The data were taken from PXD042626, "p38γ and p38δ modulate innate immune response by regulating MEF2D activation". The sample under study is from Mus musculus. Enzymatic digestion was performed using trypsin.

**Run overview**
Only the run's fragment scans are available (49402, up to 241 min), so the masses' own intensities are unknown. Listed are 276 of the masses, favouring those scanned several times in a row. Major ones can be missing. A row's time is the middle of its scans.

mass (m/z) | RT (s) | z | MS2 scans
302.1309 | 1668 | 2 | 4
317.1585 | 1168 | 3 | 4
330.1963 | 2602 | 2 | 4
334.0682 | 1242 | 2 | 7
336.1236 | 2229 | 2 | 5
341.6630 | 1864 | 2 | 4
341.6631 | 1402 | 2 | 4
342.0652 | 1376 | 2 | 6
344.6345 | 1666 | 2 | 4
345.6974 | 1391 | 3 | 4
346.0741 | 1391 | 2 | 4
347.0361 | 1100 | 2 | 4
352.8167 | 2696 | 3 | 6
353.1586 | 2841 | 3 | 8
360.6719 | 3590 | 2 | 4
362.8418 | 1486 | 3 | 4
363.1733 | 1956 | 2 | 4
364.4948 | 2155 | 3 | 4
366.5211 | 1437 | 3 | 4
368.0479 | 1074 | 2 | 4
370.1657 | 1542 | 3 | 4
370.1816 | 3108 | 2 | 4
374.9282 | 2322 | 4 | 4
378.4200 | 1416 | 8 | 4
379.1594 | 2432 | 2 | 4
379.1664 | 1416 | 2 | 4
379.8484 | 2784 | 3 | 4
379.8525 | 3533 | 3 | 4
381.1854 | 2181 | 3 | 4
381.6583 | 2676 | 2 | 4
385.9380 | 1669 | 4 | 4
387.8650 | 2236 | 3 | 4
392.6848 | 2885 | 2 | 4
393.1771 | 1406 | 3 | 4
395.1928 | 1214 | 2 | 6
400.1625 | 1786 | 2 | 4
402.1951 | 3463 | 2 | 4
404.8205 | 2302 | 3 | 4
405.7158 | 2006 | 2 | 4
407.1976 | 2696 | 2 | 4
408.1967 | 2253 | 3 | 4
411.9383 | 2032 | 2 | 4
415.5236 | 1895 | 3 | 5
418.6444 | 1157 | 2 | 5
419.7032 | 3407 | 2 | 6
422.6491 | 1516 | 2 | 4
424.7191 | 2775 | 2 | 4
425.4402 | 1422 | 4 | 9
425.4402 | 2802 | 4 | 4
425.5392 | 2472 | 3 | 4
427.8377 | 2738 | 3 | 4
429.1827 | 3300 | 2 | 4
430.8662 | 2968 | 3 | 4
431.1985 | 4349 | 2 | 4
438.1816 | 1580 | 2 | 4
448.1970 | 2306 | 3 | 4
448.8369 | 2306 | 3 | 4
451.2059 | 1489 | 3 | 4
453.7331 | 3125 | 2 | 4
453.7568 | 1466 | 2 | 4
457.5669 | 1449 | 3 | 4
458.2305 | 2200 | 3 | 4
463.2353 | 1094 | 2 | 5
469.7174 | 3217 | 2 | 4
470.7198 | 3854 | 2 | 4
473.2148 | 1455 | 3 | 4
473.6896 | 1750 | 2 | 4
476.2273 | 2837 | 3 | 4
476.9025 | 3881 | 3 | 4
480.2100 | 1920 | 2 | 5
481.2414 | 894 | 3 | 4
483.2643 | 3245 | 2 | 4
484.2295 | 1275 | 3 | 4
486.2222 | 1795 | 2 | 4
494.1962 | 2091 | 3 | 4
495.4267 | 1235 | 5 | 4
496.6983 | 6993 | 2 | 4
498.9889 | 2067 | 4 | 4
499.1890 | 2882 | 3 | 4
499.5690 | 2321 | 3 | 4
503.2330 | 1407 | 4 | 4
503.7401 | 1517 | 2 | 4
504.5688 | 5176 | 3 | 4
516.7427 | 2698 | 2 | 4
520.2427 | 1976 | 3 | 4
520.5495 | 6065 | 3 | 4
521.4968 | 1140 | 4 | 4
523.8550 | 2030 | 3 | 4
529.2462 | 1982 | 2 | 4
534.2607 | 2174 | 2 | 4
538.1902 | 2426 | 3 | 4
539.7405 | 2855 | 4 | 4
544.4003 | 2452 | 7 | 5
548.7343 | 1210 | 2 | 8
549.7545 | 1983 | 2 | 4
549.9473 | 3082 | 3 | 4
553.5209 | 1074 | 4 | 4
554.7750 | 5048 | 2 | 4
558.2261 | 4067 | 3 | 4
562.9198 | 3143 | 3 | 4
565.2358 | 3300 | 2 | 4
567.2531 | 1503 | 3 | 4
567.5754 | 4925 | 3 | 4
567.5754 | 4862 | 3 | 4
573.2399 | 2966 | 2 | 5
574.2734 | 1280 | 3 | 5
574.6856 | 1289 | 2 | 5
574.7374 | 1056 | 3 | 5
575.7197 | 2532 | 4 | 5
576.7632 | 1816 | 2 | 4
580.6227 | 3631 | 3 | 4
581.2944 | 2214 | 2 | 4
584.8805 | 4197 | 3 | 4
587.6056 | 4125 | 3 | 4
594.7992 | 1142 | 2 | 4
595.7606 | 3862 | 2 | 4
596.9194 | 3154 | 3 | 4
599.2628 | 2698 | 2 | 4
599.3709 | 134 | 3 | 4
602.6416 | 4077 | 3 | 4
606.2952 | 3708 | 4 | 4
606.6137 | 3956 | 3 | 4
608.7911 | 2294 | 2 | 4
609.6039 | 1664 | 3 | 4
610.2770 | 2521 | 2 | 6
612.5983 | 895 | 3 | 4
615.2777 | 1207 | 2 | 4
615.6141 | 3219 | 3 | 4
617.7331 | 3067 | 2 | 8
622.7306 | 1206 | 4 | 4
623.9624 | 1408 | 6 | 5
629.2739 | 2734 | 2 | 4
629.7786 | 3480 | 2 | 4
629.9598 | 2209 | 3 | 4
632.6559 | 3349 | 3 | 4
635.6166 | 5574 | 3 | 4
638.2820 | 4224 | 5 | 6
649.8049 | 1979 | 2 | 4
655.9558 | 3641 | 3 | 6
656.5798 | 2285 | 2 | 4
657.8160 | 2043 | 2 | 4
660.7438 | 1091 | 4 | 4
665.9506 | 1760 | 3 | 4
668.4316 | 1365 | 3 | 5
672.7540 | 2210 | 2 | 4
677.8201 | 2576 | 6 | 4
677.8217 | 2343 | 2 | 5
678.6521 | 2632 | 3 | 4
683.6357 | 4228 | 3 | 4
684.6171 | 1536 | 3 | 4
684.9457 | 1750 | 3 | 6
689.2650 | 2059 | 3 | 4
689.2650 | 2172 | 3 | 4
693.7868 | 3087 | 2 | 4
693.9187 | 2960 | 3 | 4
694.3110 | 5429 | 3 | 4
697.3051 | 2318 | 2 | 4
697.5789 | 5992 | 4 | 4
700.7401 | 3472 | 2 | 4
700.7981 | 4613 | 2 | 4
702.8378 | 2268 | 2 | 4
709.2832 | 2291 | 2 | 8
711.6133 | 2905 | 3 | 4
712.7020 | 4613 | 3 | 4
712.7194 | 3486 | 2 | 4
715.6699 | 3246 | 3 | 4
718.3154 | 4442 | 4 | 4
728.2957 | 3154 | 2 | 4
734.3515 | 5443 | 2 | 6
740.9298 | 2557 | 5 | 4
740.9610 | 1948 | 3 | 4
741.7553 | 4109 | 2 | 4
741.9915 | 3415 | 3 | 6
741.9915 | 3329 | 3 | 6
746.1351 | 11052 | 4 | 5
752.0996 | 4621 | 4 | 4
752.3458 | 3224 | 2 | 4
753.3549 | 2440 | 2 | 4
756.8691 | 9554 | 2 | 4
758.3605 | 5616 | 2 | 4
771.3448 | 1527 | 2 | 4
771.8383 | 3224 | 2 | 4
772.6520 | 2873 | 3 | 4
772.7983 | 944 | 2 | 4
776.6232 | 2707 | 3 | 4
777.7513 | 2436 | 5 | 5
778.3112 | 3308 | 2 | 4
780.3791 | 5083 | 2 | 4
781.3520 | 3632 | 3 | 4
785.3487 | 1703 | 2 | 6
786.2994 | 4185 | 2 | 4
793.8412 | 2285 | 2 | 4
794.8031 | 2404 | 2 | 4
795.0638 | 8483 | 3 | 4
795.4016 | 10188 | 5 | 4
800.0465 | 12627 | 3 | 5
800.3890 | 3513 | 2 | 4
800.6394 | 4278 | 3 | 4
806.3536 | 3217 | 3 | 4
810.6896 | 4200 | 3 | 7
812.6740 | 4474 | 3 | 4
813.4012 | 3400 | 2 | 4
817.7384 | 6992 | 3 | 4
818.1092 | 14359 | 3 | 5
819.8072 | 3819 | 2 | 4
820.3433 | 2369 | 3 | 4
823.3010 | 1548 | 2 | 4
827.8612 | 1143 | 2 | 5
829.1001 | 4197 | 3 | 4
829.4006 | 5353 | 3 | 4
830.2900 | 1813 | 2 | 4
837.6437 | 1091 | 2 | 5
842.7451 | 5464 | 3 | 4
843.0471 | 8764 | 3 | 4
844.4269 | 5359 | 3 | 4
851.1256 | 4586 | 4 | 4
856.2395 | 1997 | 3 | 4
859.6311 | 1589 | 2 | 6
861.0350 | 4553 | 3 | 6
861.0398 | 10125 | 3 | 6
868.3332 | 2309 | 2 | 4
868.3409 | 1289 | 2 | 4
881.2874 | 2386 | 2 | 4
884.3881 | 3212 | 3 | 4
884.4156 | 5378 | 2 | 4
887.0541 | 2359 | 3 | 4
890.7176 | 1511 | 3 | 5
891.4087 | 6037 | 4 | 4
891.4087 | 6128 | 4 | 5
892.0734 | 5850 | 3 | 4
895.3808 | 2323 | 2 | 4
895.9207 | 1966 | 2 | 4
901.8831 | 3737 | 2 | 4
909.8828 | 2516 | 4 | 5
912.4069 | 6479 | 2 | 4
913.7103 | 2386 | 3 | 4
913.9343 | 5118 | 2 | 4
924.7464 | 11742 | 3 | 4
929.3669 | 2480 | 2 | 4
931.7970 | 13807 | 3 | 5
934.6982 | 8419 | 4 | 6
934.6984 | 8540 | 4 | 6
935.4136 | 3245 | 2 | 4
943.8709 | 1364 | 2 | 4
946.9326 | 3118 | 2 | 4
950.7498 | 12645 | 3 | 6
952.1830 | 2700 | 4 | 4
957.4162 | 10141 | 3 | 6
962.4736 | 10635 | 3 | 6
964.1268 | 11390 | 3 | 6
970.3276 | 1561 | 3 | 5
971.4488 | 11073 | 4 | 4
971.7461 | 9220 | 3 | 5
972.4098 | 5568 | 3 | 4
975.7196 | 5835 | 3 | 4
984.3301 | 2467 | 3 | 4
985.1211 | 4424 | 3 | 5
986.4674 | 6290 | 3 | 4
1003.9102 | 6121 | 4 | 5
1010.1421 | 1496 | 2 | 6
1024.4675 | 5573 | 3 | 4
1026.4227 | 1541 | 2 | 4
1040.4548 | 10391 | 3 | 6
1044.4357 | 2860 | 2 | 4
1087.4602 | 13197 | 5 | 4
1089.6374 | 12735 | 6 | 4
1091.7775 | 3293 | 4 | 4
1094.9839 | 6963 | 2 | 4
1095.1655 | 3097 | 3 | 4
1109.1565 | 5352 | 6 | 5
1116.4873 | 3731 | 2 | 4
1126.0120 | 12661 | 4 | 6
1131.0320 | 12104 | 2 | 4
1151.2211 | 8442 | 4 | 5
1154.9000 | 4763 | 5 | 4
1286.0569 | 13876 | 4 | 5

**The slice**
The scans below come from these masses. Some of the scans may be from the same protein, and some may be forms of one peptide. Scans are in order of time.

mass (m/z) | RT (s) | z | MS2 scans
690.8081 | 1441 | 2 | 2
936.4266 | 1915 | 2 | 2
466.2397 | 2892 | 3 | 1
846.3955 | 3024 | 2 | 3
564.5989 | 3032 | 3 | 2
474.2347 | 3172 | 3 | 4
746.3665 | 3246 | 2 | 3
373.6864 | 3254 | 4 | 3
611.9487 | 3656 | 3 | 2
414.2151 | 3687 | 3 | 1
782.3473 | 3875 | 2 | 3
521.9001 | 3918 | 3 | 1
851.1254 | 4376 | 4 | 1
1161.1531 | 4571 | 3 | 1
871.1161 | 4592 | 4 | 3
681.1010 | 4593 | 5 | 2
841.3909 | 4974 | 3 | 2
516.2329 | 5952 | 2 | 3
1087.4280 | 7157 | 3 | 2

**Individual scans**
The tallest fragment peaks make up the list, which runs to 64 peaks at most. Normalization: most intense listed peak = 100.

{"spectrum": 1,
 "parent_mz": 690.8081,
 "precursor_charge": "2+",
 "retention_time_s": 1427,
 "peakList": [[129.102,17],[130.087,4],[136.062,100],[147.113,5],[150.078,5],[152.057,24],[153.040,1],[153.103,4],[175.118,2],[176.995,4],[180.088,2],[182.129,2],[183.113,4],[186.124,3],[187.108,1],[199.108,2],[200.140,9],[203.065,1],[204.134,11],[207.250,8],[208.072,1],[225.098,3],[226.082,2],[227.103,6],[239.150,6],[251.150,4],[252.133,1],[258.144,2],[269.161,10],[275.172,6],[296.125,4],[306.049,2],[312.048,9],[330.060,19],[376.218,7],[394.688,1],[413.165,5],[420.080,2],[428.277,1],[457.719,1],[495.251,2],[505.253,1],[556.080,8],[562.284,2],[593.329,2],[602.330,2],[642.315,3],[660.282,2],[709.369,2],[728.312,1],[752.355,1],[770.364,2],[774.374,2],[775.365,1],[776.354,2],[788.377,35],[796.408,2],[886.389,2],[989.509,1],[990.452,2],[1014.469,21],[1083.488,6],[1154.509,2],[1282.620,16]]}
Fragment matches: 147.113 [y1 +K] | 204.134 [y2 +G] | 275.172 [y3 +A] | 376.218 [y4 +T] | 505.253 [y5 +E] | 562.284 [y6 +G] | 788.377 [y8 +PE] | 394.688 [y8++] | 1014.469 [y10 +PE] | 200.140 [b2 +KA] | 129.102 [y1-H2O] | 130.087 [y1-NH3] | 186.124 [y2-H2O] | 187.108 [y2-NH3] | 258.144 [y3-NH3] | 770.364 [y8-H2O] | 1083.488 [y11-H3PO4] | 182.129 [b2-H2O] | 183.113 [b2-NH3] | 269.161 [b3-H3PO4] | 495.251 [b5-H3PO4] | 413.165 [internal-EPEG]
Peptide: KAS(+79.97)PEPEGETAGK
Match probability: 99%
Source protein: Interferon regulatory factor 2-binding protein 1 (Irf2bp1, Q8R3Y8)

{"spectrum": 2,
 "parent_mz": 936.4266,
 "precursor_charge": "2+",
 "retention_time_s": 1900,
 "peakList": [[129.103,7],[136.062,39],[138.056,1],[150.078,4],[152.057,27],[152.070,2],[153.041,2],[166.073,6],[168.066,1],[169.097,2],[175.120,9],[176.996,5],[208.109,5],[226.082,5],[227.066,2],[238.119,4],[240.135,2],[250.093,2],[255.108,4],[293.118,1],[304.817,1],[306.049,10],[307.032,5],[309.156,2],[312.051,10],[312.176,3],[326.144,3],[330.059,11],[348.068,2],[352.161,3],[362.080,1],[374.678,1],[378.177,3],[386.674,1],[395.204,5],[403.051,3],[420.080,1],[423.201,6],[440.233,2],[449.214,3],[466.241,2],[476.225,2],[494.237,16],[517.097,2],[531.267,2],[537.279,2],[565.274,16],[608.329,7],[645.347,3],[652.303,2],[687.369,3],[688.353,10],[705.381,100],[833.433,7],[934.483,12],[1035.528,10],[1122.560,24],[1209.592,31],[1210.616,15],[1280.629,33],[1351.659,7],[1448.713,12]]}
Fragment matches: 175.120 [y1 +R] | 312.176 [y2 +H] | 440.233 [y3 +Q] | 608.329 [y5 +PA] | 705.381 [y6 +P] | 833.433 [y7 +Q] | 934.483 [y8 +T] | 1035.528 [y9 +T] | 1122.560 [y10 +S] | 1209.592 [y11 +S] | 1280.629 [y12 +A] | 1351.659 [y13 +A] | 1448.713 [y14 +P] | 688.353 [y6-NH3] | 326.144 [b5-H3PO4] | 423.201 [b6-H3PO4] | 494.237 [b7-H3PO4] | 565.274 [b8-H3PO4] | 652.303 [b9-H3PO4] | 169.097 [internal-PA] | 240.135 [internal-PAA] | 531.267 [internal-PPAQH]
Peptide: AGGAS(+79.97)PAASSTTQPPAQHR
Match probability: 98%
Source protein: Interferon regulatory factor 2-binding protein 1 (Irf2bp1, Q8R3Y8)

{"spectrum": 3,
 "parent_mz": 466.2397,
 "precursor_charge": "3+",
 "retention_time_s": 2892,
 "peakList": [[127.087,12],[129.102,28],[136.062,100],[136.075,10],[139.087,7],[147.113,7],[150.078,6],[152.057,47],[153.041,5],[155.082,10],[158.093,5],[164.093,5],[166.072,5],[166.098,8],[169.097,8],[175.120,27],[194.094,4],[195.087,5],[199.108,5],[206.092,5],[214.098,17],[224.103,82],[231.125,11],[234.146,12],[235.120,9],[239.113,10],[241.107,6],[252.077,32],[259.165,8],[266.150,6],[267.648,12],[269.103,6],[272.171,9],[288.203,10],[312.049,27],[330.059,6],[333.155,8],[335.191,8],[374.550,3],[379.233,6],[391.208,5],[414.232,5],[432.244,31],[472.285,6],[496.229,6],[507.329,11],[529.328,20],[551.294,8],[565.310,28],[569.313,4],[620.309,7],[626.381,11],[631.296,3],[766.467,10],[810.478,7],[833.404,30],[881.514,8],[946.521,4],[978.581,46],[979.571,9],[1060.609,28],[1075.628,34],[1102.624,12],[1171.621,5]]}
Fragment matches: 147.113 [y1 +K] | 234.146 [y2 +S] | 335.191 [y3 +T] | 432.244 [y4 +P] | 569.313 [y5 +H] | 810.478 [y7 +LK] | 881.514 [y8 +A] | 978.581 [y9 +P] | 1075.628 [y10 +P] | 129.102 [y1-H2O] | 414.232 [y4-H2O] | 551.294 [y5-H2O] | 224.103 [b3-H3PO4] | 266.150 [internal-PPA] | 379.233 [internal-PPAL] | 507.329 [internal-PPALK]
Peptide: S(+79.97)PGPPALKHPTSK
Match probability: 99%
Source protein: Interferon regulatory factor 2-binding protein 1 (Irf2bp1, Q8R3Y8)

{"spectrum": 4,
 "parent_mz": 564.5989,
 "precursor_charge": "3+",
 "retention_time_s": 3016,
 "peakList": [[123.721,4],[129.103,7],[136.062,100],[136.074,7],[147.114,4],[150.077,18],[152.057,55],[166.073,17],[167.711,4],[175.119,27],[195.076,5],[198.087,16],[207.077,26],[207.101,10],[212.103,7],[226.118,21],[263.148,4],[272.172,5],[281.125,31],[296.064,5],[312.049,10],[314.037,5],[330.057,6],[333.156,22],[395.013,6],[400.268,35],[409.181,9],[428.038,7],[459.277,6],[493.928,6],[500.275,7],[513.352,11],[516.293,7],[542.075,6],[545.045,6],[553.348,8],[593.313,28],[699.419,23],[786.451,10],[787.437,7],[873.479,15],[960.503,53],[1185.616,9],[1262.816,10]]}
Fragment matches: 147.114 [y1 +K] | 400.268 [y3 +PR] | 513.352 [y4 +L] | 699.419 [y6 +GE] | 786.451 [y7 +S] | 873.479 [y8 +S] | 960.503 [y9 +S] | 1185.616 [y11 +PQ] | 593.313 [y11++] | 296.064 [b3 +AGS(+79.97)] | 129.103 [y1-H2O] | 198.087 [b3-H3PO4] | 409.181 [b5-H3PO4]
Peptide: AGS(+79.97)PNPQSSSGELPRK
Match probability: 99%
Source protein: Rho GTPase-activating protein 45 (Arhgap45, Q3TBD2)

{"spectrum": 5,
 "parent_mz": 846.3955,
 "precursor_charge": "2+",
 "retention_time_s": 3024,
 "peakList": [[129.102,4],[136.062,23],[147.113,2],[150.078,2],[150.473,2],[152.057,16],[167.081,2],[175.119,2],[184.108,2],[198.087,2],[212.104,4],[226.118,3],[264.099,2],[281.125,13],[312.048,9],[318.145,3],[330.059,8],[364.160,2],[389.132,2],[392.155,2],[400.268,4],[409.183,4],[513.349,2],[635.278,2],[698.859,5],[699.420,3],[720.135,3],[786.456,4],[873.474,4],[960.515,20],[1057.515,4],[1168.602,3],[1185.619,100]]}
Same neutral mass as scan 4, in a different charge state and at about the same time. Recurring here: scan 4's y1, y3, y4, y6, y7, y8, y9 and y11.
Fragment matches: 147.113 [y1 +K] | 400.268 [y3 +PR] | 513.349 [y4 +L] | 699.420 [y6 +GE] | 786.456 [y7 +S] | 873.474 [y8 +S] | 960.515 [y9 +S] | 1185.619 [y11 +PQ] | 698.859 [y13++ +PN] | 129.102 [y1-H2O] | 1168.602 [y11-NH3] | 198.087 [b3-H3PO4] | 409.183 [b5-H3PO4] | 184.108 [internal-PN-CO] | 212.104 [internal-PN] | 226.118 [internal-PQ]
Peptide: AGS(+79.97)PNPQSSSGELPRK
Match probability: 99%
Source protein: Rho GTPase-activating protein 45 (Arhgap45, Q3TBD2)

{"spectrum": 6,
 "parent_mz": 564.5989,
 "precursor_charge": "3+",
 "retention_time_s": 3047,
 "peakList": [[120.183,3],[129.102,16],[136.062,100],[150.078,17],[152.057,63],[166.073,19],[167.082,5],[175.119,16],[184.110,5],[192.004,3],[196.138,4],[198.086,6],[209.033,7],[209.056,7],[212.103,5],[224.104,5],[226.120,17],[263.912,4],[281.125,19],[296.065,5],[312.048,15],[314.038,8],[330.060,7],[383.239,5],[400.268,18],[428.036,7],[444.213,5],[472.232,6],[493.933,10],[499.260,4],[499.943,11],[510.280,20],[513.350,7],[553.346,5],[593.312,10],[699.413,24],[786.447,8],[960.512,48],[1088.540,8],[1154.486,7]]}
Same precursor as scan 4. Shared peaks include that scan's b3, y3, y4, y6, y7, y9 and y11++.
Fragment matches: 400.268 [y3 +PRK] | 513.350 [y4 +L] | 699.413 [y6 +GE] | 786.447 [y7 +S] | 960.512 [y9 +SS] | 593.312 [y11++ +PQ] | 296.065 [b3 +AGS(+79.97)] | 129.102 [y1-H2O] | 383.239 [y3-NH3] | 198.086 [b3-H3PO4]
Peptide: AGS(+79.97)PNPQSSSGELPRK
Match probability: 90%
Source protein: Rho GTPase-activating protein 45 (Arhgap45, Q3TBD2)

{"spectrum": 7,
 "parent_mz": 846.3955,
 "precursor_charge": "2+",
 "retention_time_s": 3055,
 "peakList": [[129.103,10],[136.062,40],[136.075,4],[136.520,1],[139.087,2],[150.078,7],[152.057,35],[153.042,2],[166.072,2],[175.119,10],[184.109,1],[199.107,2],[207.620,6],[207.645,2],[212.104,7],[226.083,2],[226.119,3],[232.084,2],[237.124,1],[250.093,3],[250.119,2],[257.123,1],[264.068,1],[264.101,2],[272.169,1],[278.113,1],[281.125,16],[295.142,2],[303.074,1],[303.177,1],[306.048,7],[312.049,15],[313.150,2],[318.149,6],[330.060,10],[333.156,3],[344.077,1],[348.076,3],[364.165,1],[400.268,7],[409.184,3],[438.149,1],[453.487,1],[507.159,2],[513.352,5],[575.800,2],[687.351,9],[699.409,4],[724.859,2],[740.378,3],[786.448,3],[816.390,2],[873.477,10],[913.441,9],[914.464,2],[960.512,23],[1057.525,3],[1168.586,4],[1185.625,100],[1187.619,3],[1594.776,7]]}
Same precursor as scan 5. The peaks in common include scan 5's y3, y4, y6, y7, y8, y9 and y11.
Fragment matches: 400.268 [y3 +PRK] | 513.352 [y4 +L] | 699.409 [y6 +GE] | 786.448 [y7 +S] | 873.477 [y8 +S] | 960.512 [y9 +S] | 1185.625 [y11 +PQ] | 507.159 [b5] | 129.103 [y1-H2O] | 1168.586 [y11-NH3] | 295.142 [b4-H3PO4] | 409.184 [b5-H3PO4] | 313.150 [internal-PQS]
Peptide: AGS(+79.97)PNPQSSSGELPRK
Match probability: 99%
Source protein: Rho GTPase-activating protein 45 (Arhgap45, Q3TBD2)

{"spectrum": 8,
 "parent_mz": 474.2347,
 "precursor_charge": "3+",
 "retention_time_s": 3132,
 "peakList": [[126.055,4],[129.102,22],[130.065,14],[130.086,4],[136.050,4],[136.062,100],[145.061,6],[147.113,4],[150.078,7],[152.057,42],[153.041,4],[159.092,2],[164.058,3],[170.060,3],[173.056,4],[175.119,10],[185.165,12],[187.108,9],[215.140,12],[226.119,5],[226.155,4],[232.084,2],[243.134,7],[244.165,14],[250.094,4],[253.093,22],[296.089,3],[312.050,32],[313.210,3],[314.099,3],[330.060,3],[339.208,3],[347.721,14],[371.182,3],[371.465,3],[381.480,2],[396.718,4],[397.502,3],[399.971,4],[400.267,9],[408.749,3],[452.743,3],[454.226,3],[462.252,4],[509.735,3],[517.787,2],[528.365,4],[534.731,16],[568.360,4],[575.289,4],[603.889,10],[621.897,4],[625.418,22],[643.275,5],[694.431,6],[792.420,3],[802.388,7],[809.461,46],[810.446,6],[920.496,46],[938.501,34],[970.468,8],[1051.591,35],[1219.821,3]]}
Fragment matches: 147.113 [y1 +K] | 244.165 [y2 +P] | 400.267 [y3 +R] | 528.365 [y4 +K] | 625.418 [y5 +P] | 313.210 [y5++] | 792.420 [y6 +S(+79.97)] | 396.718 [y6++] | 454.226 [y7++ +D] | 575.289 [y9++ +LE] | 173.056 [b2 +GD] | 129.102 [y1-H2O] | 130.086 [y1-NH3] | 226.155 [y2-H2O] | 694.431 [y6-H3PO4] | 347.721 [y6-H3PO4++] | 809.461 [y7-H3PO4] | 938.501 [y8-H3PO4] | 509.735 [y8-H2O++] | 1051.591 [y9-H3PO4] | 145.061 [a2]
Peptide: GDVLEDS(+79.97)PKRPK
Match probability: 99%
Source protein: Hepatoma-derived growth factor (Hdgf, P51859)

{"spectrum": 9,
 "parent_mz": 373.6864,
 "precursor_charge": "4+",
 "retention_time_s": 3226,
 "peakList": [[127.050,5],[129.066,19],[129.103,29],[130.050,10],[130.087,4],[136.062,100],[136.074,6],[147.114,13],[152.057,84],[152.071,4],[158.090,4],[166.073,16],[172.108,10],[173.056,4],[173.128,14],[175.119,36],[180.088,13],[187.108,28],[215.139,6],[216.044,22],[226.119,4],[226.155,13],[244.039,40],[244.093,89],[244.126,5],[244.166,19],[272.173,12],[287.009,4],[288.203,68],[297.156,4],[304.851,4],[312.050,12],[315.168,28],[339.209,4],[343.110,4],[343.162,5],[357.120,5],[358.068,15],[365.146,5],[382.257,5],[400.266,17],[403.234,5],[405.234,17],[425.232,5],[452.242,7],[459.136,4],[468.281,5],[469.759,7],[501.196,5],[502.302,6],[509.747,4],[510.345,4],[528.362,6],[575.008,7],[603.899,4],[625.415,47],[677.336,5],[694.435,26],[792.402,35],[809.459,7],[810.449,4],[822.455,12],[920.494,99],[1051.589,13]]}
Against scan 8, this peptide measures about 71.03 Da heavier. Shared peaks include that scan's y1, y2, y3, y4 and y5. Moved by the same mass: that scan's b2 to 244.093 (b3 here).
Fragment matches: 147.114 [y1 +K] | 244.166 [y2 +P] | 400.266 [y3 +R] | 528.362 [y4 +K] | 625.415 [y5 +P] | 129.066 [b2 +AG] | 244.093 [b3 +D] | 343.162 [b4 +V] | 129.103 [y1-H2O] | 130.087 [y1-NH3] | 226.155 [y2-H2O] | 382.257 [y3-H2O] | 694.435 [y6-H3PO4] | 809.459 [y7-H3PO4] | 405.234 [y7-H3PO4++] | 469.759 [y8-H3PO4++] | 1051.589 [y9-H3PO4] | 315.168 [a4]
Peptide: AGDVLEDS(+79.97)PKRPK
Match probability: 99%
Source protein: Hepatoma-derived growth factor (Hdgf, P51859)

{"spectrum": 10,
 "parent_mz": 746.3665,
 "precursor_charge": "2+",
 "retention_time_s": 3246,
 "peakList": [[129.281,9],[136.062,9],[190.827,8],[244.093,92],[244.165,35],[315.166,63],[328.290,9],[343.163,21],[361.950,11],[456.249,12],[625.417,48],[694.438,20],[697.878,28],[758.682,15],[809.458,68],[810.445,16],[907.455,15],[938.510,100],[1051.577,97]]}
The same neutral mass as scan 9, at another charge and at about the same time. The peaks in common include that scan's b3, b4, y2 and y5.
Fragment matches: 244.165 [y2 +PK] | 625.417 [y5 +PKR] | 907.455 [y7 +DS(+79.97)] | 244.093 [b3 +AGD] | 343.163 [b4 +V] | 456.249 [b5 +L] | 694.438 [y6-H3PO4] | 809.458 [y7-H3PO4] | 938.510 [y8-H3PO4] | 1051.577 [y9-H3PO4] | 315.166 [a4]
Peptide: AGDVLEDS(+79.97)PKRPK
Match probability: 99%
Source protein: Hepatoma-derived growth factor (Hdgf, P51859)

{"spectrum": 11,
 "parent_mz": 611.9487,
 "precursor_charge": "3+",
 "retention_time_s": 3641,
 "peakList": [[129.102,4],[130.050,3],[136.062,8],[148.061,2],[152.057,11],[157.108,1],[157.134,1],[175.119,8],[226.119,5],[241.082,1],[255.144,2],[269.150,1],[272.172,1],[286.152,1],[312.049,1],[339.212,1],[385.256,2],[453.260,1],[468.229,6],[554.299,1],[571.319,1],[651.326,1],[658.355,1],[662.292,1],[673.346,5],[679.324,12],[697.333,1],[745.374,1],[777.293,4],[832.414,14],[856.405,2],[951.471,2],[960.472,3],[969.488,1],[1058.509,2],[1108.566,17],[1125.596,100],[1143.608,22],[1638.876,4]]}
Fragment matches: 175.119 [y1 +R] | 272.172 [y2 +P] | 385.256 [y3 +L] | 571.319 [y5 +GE] | 658.355 [y6 +S] | 832.414 [y8 +SS] | 960.472 [y9 +Q] | 157.108 [y1-H2O] | 255.144 [y2-NH3] | 554.299 [y5-NH3] | 468.229 [b5-H3PO4] | 679.324 [b7-H3PO4]
Peptide: NRAGS(+79.97)PNPQSSSGELPR
Match probability: 99%
Source protein: Rho GTPase-activating protein 45 (Arhgap45, Q3TBD2)

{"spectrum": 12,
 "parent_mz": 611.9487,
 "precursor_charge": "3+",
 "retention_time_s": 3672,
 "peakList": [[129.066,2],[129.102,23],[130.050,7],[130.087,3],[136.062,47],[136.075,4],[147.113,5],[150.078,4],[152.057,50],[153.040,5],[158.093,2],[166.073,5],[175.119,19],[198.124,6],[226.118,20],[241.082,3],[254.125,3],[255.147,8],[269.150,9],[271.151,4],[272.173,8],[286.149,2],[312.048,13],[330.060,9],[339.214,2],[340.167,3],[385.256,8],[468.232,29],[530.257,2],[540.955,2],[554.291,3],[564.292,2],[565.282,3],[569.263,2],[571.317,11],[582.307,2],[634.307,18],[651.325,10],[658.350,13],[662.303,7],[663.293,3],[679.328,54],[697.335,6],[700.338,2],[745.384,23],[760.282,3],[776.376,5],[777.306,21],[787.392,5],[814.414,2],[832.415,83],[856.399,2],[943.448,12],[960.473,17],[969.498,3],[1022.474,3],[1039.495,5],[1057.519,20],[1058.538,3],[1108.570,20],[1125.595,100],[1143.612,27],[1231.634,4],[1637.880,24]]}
The same precursor as scan 11. Shared peaks include scan 11's y1, y2, y3, y5, y6, y8 and y9.
Fragment matches: 175.119 [y1 +R] | 272.173 [y2 +P] | 385.256 [y3 +L] | 571.317 [y5 +GE] | 658.350 [y6 +S] | 745.384 [y7 +S] | 832.415 [y8 +S] | 960.473 [y9 +Q] | 1057.519 [y10 +P] | 271.151 [b2 +NR] | 777.306 [b7] | 158.093 [y1-NH3] | 255.147 [y2-NH3] | 554.291 [y5-NH3] | 943.448 [y9-NH3] | 254.125 [b2-NH3] | 468.232 [b5-H3PO4] | 565.282 [b6-H3PO4] | 679.328 [b7-H3PO4] | 760.282 [b7-NH3] | 340.167 [b7-H3PO4++] | 776.376 [b8-H3PO4] | 129.066 [internal-AG] | 198.124 [internal-PQ-CO] | 226.118 [internal-PQ]
Peptide: NRAGS(+79.97)PNPQSSSGELPR
Match probability: 99%
Source protein: Rho GTPase-activating protein 45 (Arhgap45, Q3TBD2)

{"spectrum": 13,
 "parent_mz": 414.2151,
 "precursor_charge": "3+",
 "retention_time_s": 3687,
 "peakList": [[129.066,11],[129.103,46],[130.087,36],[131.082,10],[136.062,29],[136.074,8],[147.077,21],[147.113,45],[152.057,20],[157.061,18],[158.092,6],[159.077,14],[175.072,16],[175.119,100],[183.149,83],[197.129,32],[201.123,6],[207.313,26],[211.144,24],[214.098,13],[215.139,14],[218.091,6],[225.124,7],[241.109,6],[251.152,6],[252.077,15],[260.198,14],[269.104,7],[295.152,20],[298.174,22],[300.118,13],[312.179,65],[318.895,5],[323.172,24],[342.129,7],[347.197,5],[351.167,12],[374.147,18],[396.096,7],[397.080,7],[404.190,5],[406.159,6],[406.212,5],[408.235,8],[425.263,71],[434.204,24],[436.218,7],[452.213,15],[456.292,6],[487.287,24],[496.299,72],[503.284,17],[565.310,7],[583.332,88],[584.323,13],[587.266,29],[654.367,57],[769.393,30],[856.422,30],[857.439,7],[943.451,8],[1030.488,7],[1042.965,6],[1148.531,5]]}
Fragment matches: 175.119 [y1 +R] | 312.179 [y2 +H] | 425.263 [y3 +L] | 496.299 [y4 +A] | 583.332 [y5 +S] | 654.367 [y6 +A] | 769.393 [y7 +D] | 856.422 [y8 +S] | 943.451 [y9 +S] | 1030.488 [y10 +S] | 211.144 [b2 +PL] | 298.174 [b3 +S] | 587.266 [b6 +SSD] | 158.092 [y1-NH3] | 295.152 [y2-NH3] | 408.235 [y3-NH3] | 565.310 [y5-H2O] | 183.149 [a2] | 131.082 [internal-AS-CO] | 147.077 [internal-SS-CO] | 157.061 [internal-SS-H2O] | 159.077 [internal-AS] | 175.072 [internal-SS] | 201.123 [internal-LS] | 251.152 [internal-LH]
Peptide: PLSSSDASALHR
Match probability: 99%
Source protein: Rho GTPase-activating protein 45 (Arhgap45, Q3TBD2)

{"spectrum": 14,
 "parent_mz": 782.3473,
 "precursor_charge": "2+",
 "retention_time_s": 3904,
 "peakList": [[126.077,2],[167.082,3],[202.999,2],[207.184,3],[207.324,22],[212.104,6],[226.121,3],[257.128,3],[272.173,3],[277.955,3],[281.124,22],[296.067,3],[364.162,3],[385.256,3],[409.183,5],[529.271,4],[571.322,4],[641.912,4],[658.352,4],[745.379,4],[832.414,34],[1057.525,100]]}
Relative to scan 4, this peptide measures about 128.09 Da lighter. Shared peaks include scan 4's b3. Moved by the same mass: scan 4's y3 to 272.173 (y2 here), y4 to 385.256 (y3 here), y6 to 571.322 (y5 here), y7 to 658.352 (y6 here), y8 to 745.379 (y7 here).
Fragment matches: 272.173 [y2 +PR] | 385.256 [y3 +L] | 571.322 [y5 +GE] | 658.352 [y6 +S] | 745.379 [y7 +S] | 832.414 [y8 +S] | 1057.525 [y10 +PQ] | 529.271 [y10++] | 296.067 [b3 +AGS(+79.97)] | 409.183 [b5-H3PO4] | 212.104 [internal-PN] | 226.121 [internal-PQ]
Peptide: AGS(+79.97)PNPQSSSGELPR
Match probability: 99%
Source protein: Rho GTPase-activating protein 45 (Arhgap45, Q3TBD2)

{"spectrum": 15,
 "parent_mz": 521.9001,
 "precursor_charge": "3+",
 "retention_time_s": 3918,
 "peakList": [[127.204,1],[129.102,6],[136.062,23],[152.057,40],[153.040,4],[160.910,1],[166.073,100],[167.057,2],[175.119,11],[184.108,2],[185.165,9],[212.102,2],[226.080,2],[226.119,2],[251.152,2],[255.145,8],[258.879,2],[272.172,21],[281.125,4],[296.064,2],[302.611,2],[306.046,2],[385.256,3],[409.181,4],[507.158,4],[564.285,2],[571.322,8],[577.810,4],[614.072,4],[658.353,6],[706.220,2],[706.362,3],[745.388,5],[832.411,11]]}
Same neutral mass as scan 14, in a different charge state and at about the same time. Shared peaks include that scan's b3, y2, y3, y5, y6, y7 and y8.
Fragment matches: 175.119 [y1 +R] | 272.172 [y2 +P] | 385.256 [y3 +L] | 571.322 [y5 +GE] | 658.353 [y6 +S] | 745.388 [y7 +S] | 832.411 [y8 +S] | 296.064 [b3 +AGS(+79.97)] | 507.158 [b5 +PN] | 255.145 [y2-NH3] | 409.181 [b5-H3PO4]
Peptide: AGS(+79.97)PNPQSSSGELPR
Match probability: 99%
Source protein: Rho GTPase-activating protein 45 (Arhgap45, Q3TBD2)

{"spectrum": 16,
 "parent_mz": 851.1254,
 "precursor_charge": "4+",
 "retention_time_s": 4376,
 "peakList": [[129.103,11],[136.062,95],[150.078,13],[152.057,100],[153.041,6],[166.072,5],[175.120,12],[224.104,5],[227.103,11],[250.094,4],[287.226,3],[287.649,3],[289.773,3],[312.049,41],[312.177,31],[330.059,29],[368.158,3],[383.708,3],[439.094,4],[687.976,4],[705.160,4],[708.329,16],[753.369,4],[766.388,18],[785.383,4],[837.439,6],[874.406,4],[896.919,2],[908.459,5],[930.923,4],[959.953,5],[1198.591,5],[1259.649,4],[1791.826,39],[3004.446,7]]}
Fragment matches: 175.120 [y1 +R] | 312.177 [y2 +H] | 766.388 [y6] | 383.708 [y6++] | 837.439 [y7 +A] | 908.459 [y8 +A] | 1791.826 [y17] | 874.406 [b9] | 930.923 [y18-H3PO4++]
Peptide: KGSFNPGDASGPEAAGS(+79.97)PPEEGGTSEAAPNKDHR
Match probability: 55%
Source protein: Rho GTPase-activating protein 45 (Arhgap45, Q3TBD2), if the peptide is right

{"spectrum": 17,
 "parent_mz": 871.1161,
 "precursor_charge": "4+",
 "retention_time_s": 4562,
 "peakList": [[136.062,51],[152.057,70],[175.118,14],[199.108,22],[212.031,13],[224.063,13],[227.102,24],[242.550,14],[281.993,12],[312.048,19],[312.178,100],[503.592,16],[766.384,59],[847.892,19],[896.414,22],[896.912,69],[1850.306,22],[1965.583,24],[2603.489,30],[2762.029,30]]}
Fragment matches: 175.118 [y1 +R] | 312.178 [y2 +H] | 766.384 [y6] | 847.892 [y16++] | 896.414 [y17++ +P]
Peptide: KGS(+79.97)FNPGDASGPEAAGS(+79.97)PPEEGGTSEAAPNKDHR
Match probability: 25%
Not ruled out: KGSFNPGDAS(+79.97)GPEAAGS(+79.97)PPEEGGTSEAAPNKDHR, 25%; KGS(+79.97)FNPGDAS(+79.97)GPEAAGSPPEEGGTSEAAPNKDHR, 5%
The fragments leave the site open.
Source protein: Rho GTPase-activating protein 45 (Arhgap45, Q3TBD2), if the peptide is right

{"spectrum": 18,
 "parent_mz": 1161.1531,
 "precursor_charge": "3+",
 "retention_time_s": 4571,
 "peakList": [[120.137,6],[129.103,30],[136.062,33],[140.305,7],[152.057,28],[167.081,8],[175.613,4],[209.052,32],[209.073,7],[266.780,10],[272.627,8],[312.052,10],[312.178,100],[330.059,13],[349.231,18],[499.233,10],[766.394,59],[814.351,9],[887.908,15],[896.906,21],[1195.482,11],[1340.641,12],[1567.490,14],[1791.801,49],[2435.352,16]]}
Fragment matches: 312.178 [y2 +HR] | 766.394 [y6] | 1791.801 [y17] | 1195.482 [b12] | 887.908 [y17-NH3++]
Peptide: KGS(+79.97)FNPGDASGPEAAGS(+79.97)PPEEGGTSEAAPNKDHR
Match probability: 25%
Not ruled out: KGSFNPGDAS(+79.97)GPEAAGS(+79.97)PPEEGGTSEAAPNKDHR, 15%
The fragments leave the site open.
Source protein: Rho GTPase-activating protein 45 (Arhgap45, Q3TBD2), if the peptide is right

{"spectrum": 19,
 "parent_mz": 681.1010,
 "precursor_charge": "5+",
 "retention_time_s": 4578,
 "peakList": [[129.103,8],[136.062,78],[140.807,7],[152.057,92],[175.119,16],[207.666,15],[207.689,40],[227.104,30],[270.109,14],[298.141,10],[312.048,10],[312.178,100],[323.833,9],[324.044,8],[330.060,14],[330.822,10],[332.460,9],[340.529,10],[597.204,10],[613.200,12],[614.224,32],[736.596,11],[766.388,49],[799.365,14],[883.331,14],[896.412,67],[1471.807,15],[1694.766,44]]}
Fragment matches: 175.119 [y1 +R] | 312.178 [y2 +H] | 766.388 [y6] | 799.365 [y15++] | 1694.766 [y16 +P] | 896.412 [y17++ +P] | 614.224 [b5] | 883.331 [b8 +PGD] | 597.204 [b5-NH3] | 227.104 [internal-PE] | 270.109 [internal-PGD] | 298.141 [internal-PEA]
Peptide: KGS(+79.97)FNPGDASGPEAAGSPPEEGGTSEAAPNKDHR
Match probability: 60%
Source protein: Rho GTPase-activating protein 45 (Arhgap45, Q3TBD2), if the peptide is right

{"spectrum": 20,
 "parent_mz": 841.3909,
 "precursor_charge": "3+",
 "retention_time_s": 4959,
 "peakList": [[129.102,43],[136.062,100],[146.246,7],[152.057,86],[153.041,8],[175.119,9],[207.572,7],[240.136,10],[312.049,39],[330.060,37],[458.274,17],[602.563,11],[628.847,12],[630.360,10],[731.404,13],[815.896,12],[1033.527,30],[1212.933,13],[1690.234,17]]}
Fragment matches: 175.119 [y1 +R] | 458.274 [y4 +PSV] | 630.360 [y6 +AT] | 731.404 [y7 +T] | 1033.527 [y10 +SNT] | 240.136 [b2-NH3]
Peptide: QKEAGLSQS(+79.97)HDDLSNTTATPSVR
Match probability: 30%
Not ruled out: QKEAGLS(+79.97)QSHDDLSNTTATPSVR, 25%
The fragments leave the site open.
Source protein: Phospholipid transfer protein C2CD2L (C2cd2l, Q80X80), if the peptide is right

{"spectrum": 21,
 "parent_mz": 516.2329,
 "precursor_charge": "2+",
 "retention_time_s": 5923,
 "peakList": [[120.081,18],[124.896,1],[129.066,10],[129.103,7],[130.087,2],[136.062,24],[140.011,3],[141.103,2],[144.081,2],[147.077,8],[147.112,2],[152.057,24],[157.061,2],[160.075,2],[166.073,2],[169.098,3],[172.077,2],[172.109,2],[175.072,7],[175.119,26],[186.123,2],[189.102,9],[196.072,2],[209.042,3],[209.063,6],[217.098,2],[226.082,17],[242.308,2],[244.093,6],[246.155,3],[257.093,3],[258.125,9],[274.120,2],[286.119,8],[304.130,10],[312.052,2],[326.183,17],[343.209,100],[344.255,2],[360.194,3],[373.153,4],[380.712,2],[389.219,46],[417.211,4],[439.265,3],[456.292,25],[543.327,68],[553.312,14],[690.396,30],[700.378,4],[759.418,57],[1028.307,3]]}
Fragment matches: 175.119 [y1 +R] | 246.155 [y2 +A] | 343.209 [y3 +P] | 456.292 [y4 +L] | 543.327 [y5 +S] | 690.396 [y6 +F] | 175.072 [b2 +SS] | 326.183 [y3-NH3] | 439.265 [y4-NH3] | 759.418 [y7-H3PO4] | 157.061 [b2-H2O] | 244.093 [b3-H3PO4] | 147.077 [a2] | 141.103 [internal-PA-CO] | 169.098 [internal-PA] | 120.081 [imm F]
Peptide: SSS(+79.97)FSLPAR
Match probability: 98%
Source protein: Protein FAM53B (Fam53b, Q8BGR5)

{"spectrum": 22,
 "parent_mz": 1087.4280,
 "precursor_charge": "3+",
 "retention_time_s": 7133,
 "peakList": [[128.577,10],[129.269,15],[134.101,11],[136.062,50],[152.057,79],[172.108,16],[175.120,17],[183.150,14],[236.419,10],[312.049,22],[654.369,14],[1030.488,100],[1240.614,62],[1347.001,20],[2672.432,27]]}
Fragment matches: 175.120 [y1 +R] | 654.369 [y6] | 1030.488 [y10] | 1240.614 [y12 +PL]
Peptide: ES(+79.97)HAASNDSDS(+79.97)ELEDASDPLSSSDASALHR
Match probability: 10%
Not ruled out: ES(+79.97)HAASNDS(+79.97)DSELEDASDPLSSSDASALHR, 10%; ES(+79.97)HAASNDSDSELEDAS(+79.97)DPLSSSDASALHR, 5%; ES(+79.97)HAAS(+79.97)NDSDSELEDASDPLSSSDASALHR, 5%
The fragments leave the site open.
Source protein: Rho GTPase-activating protein 45 (Arhgap45, Q3TBD2), if the peptide is right

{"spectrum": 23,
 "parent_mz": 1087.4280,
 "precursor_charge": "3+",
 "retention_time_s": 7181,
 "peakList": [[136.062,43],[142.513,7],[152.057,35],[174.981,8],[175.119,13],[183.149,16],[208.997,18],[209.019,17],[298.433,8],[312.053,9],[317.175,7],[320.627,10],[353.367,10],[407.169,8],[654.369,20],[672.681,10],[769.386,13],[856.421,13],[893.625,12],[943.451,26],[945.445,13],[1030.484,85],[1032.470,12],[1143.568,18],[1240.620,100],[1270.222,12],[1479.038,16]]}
Fragment matches: 175.119 [y1 +R] | 654.369 [y6] | 769.386 [y7 +D] | 856.421 [y8 +S] | 943.451 [y9 +S] | 1030.484 [y10 +S] | 1143.568 [y11 +L] | 1240.620 [y12 +P] | 407.169 [b4-H3PO4]
Peptide: ES(+79.97)HAASNDSDSELEDAS(+79.97)DPLSSSDASALHR
Match probability: 10%
Not ruled out: ES(+79.97)HAASNDS(+79.97)DSELEDASDPLSSSDASALHR, 10%; ES(+79.97)HAASNDSDS(+79.97)ELEDASDPLSSSDASALHR, 10%; ES(+79.97)HAAS(+79.97)NDSDSELEDASDPLSSSDASALHR, 10%
The fragments leave the site open.
Source protein: Rho GTPase-activating protein 45 (Arhgap45, Q3TBD2), if the peptide is right

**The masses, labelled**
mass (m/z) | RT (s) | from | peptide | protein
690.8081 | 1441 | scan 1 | KAS(+79.97)PEPEGETAGK | Irf2bp1
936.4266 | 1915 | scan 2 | AGGAS(+79.97)PAASSTTQPPAQHR | Irf2bp1
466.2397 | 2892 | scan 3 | S(+79.97)PGPPALKHPTSK | Irf2bp1
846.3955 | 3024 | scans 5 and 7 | AGS(+79.97)PNPQSSSGELPRK | Arhgap45
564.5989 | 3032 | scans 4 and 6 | AGS(+79.97)PNPQSSSGELPRK | Arhgap45
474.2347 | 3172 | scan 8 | GDVLEDS(+79.97)PKRPK | Hdgf
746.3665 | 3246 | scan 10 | AGDVLEDS(+79.97)PKRPK | Hdgf
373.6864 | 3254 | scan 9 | AGDVLEDS(+79.97)PKRPK | Hdgf
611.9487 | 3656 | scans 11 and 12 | NRAGS(+79.97)PNPQSSSGELPR | Arhgap45
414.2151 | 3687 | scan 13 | PLSSSDASALHR | Arhgap45
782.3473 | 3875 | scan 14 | AGS(+79.97)PNPQSSSGELPR | Arhgap45
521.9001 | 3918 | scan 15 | AGS(+79.97)PNPQSSSGELPR | Arhgap45
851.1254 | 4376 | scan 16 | KGSFNPGDASGPEAAGS(+79.97)PPEEGGTSEAAPNKDHR (uncertain) | Arhgap45, if the peptide is right
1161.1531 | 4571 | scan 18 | KGS(+79.97)FNPGDASGPEAAGS(+79.97)PPEEGGTSEAAPNKDHR (only a guess) | Arhgap45, if the peptide is right
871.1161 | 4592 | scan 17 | KGS(+79.97)FNPGDASGPEAAGS(+79.97)PPEEGGTSEAAPNKDHR (only a guess) | Arhgap45, if the peptide is right
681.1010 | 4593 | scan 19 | KGS(+79.97)FNPGDASGPEAAGSPPEEGGTSEAAPNKDHR (uncertain) | Arhgap45, if the peptide is right
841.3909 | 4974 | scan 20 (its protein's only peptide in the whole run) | QKEAGLSQS(+79.97)HDDLSNTTATPSVR (only a guess) | C2cd2l, if the peptide is right (rests on one peptide)
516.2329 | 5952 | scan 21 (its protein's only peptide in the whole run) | SSS(+79.97)FSLPAR | Fam53b (rests on one peptide)
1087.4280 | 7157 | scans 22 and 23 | ES(+79.97)HAASNDSDSELEDAS(+79.97)DPLSSSDASALHR (only a guess) | Arhgap45, if the peptide is right

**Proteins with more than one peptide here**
- Scans 1, 2 and 3: 3 peptides of Interferon regulatory factor 2-binding protein 1 (Irf2bp1, Q8R3Y8). These scans cover residues 66-78, 382-394 and 449-467 of its 584 residues.
- Scans 4, 5, 6, 7, 11, 12, 13, 14 and 15: 4 peptides of Rho GTPase-activating protein 45 (Arhgap45, Q3TBD2). These scans cover residues 19-36 and 1030-1041 of its 1116 residues. Scans 16, 17, 18, 19, 22 and 23 may belong here too.
- Scans 8, 9 and 10: 2 peptides of Hepatoma-derived growth factor (Hdgf, P51859). These scans cover residues 158-170 of its 237 residues.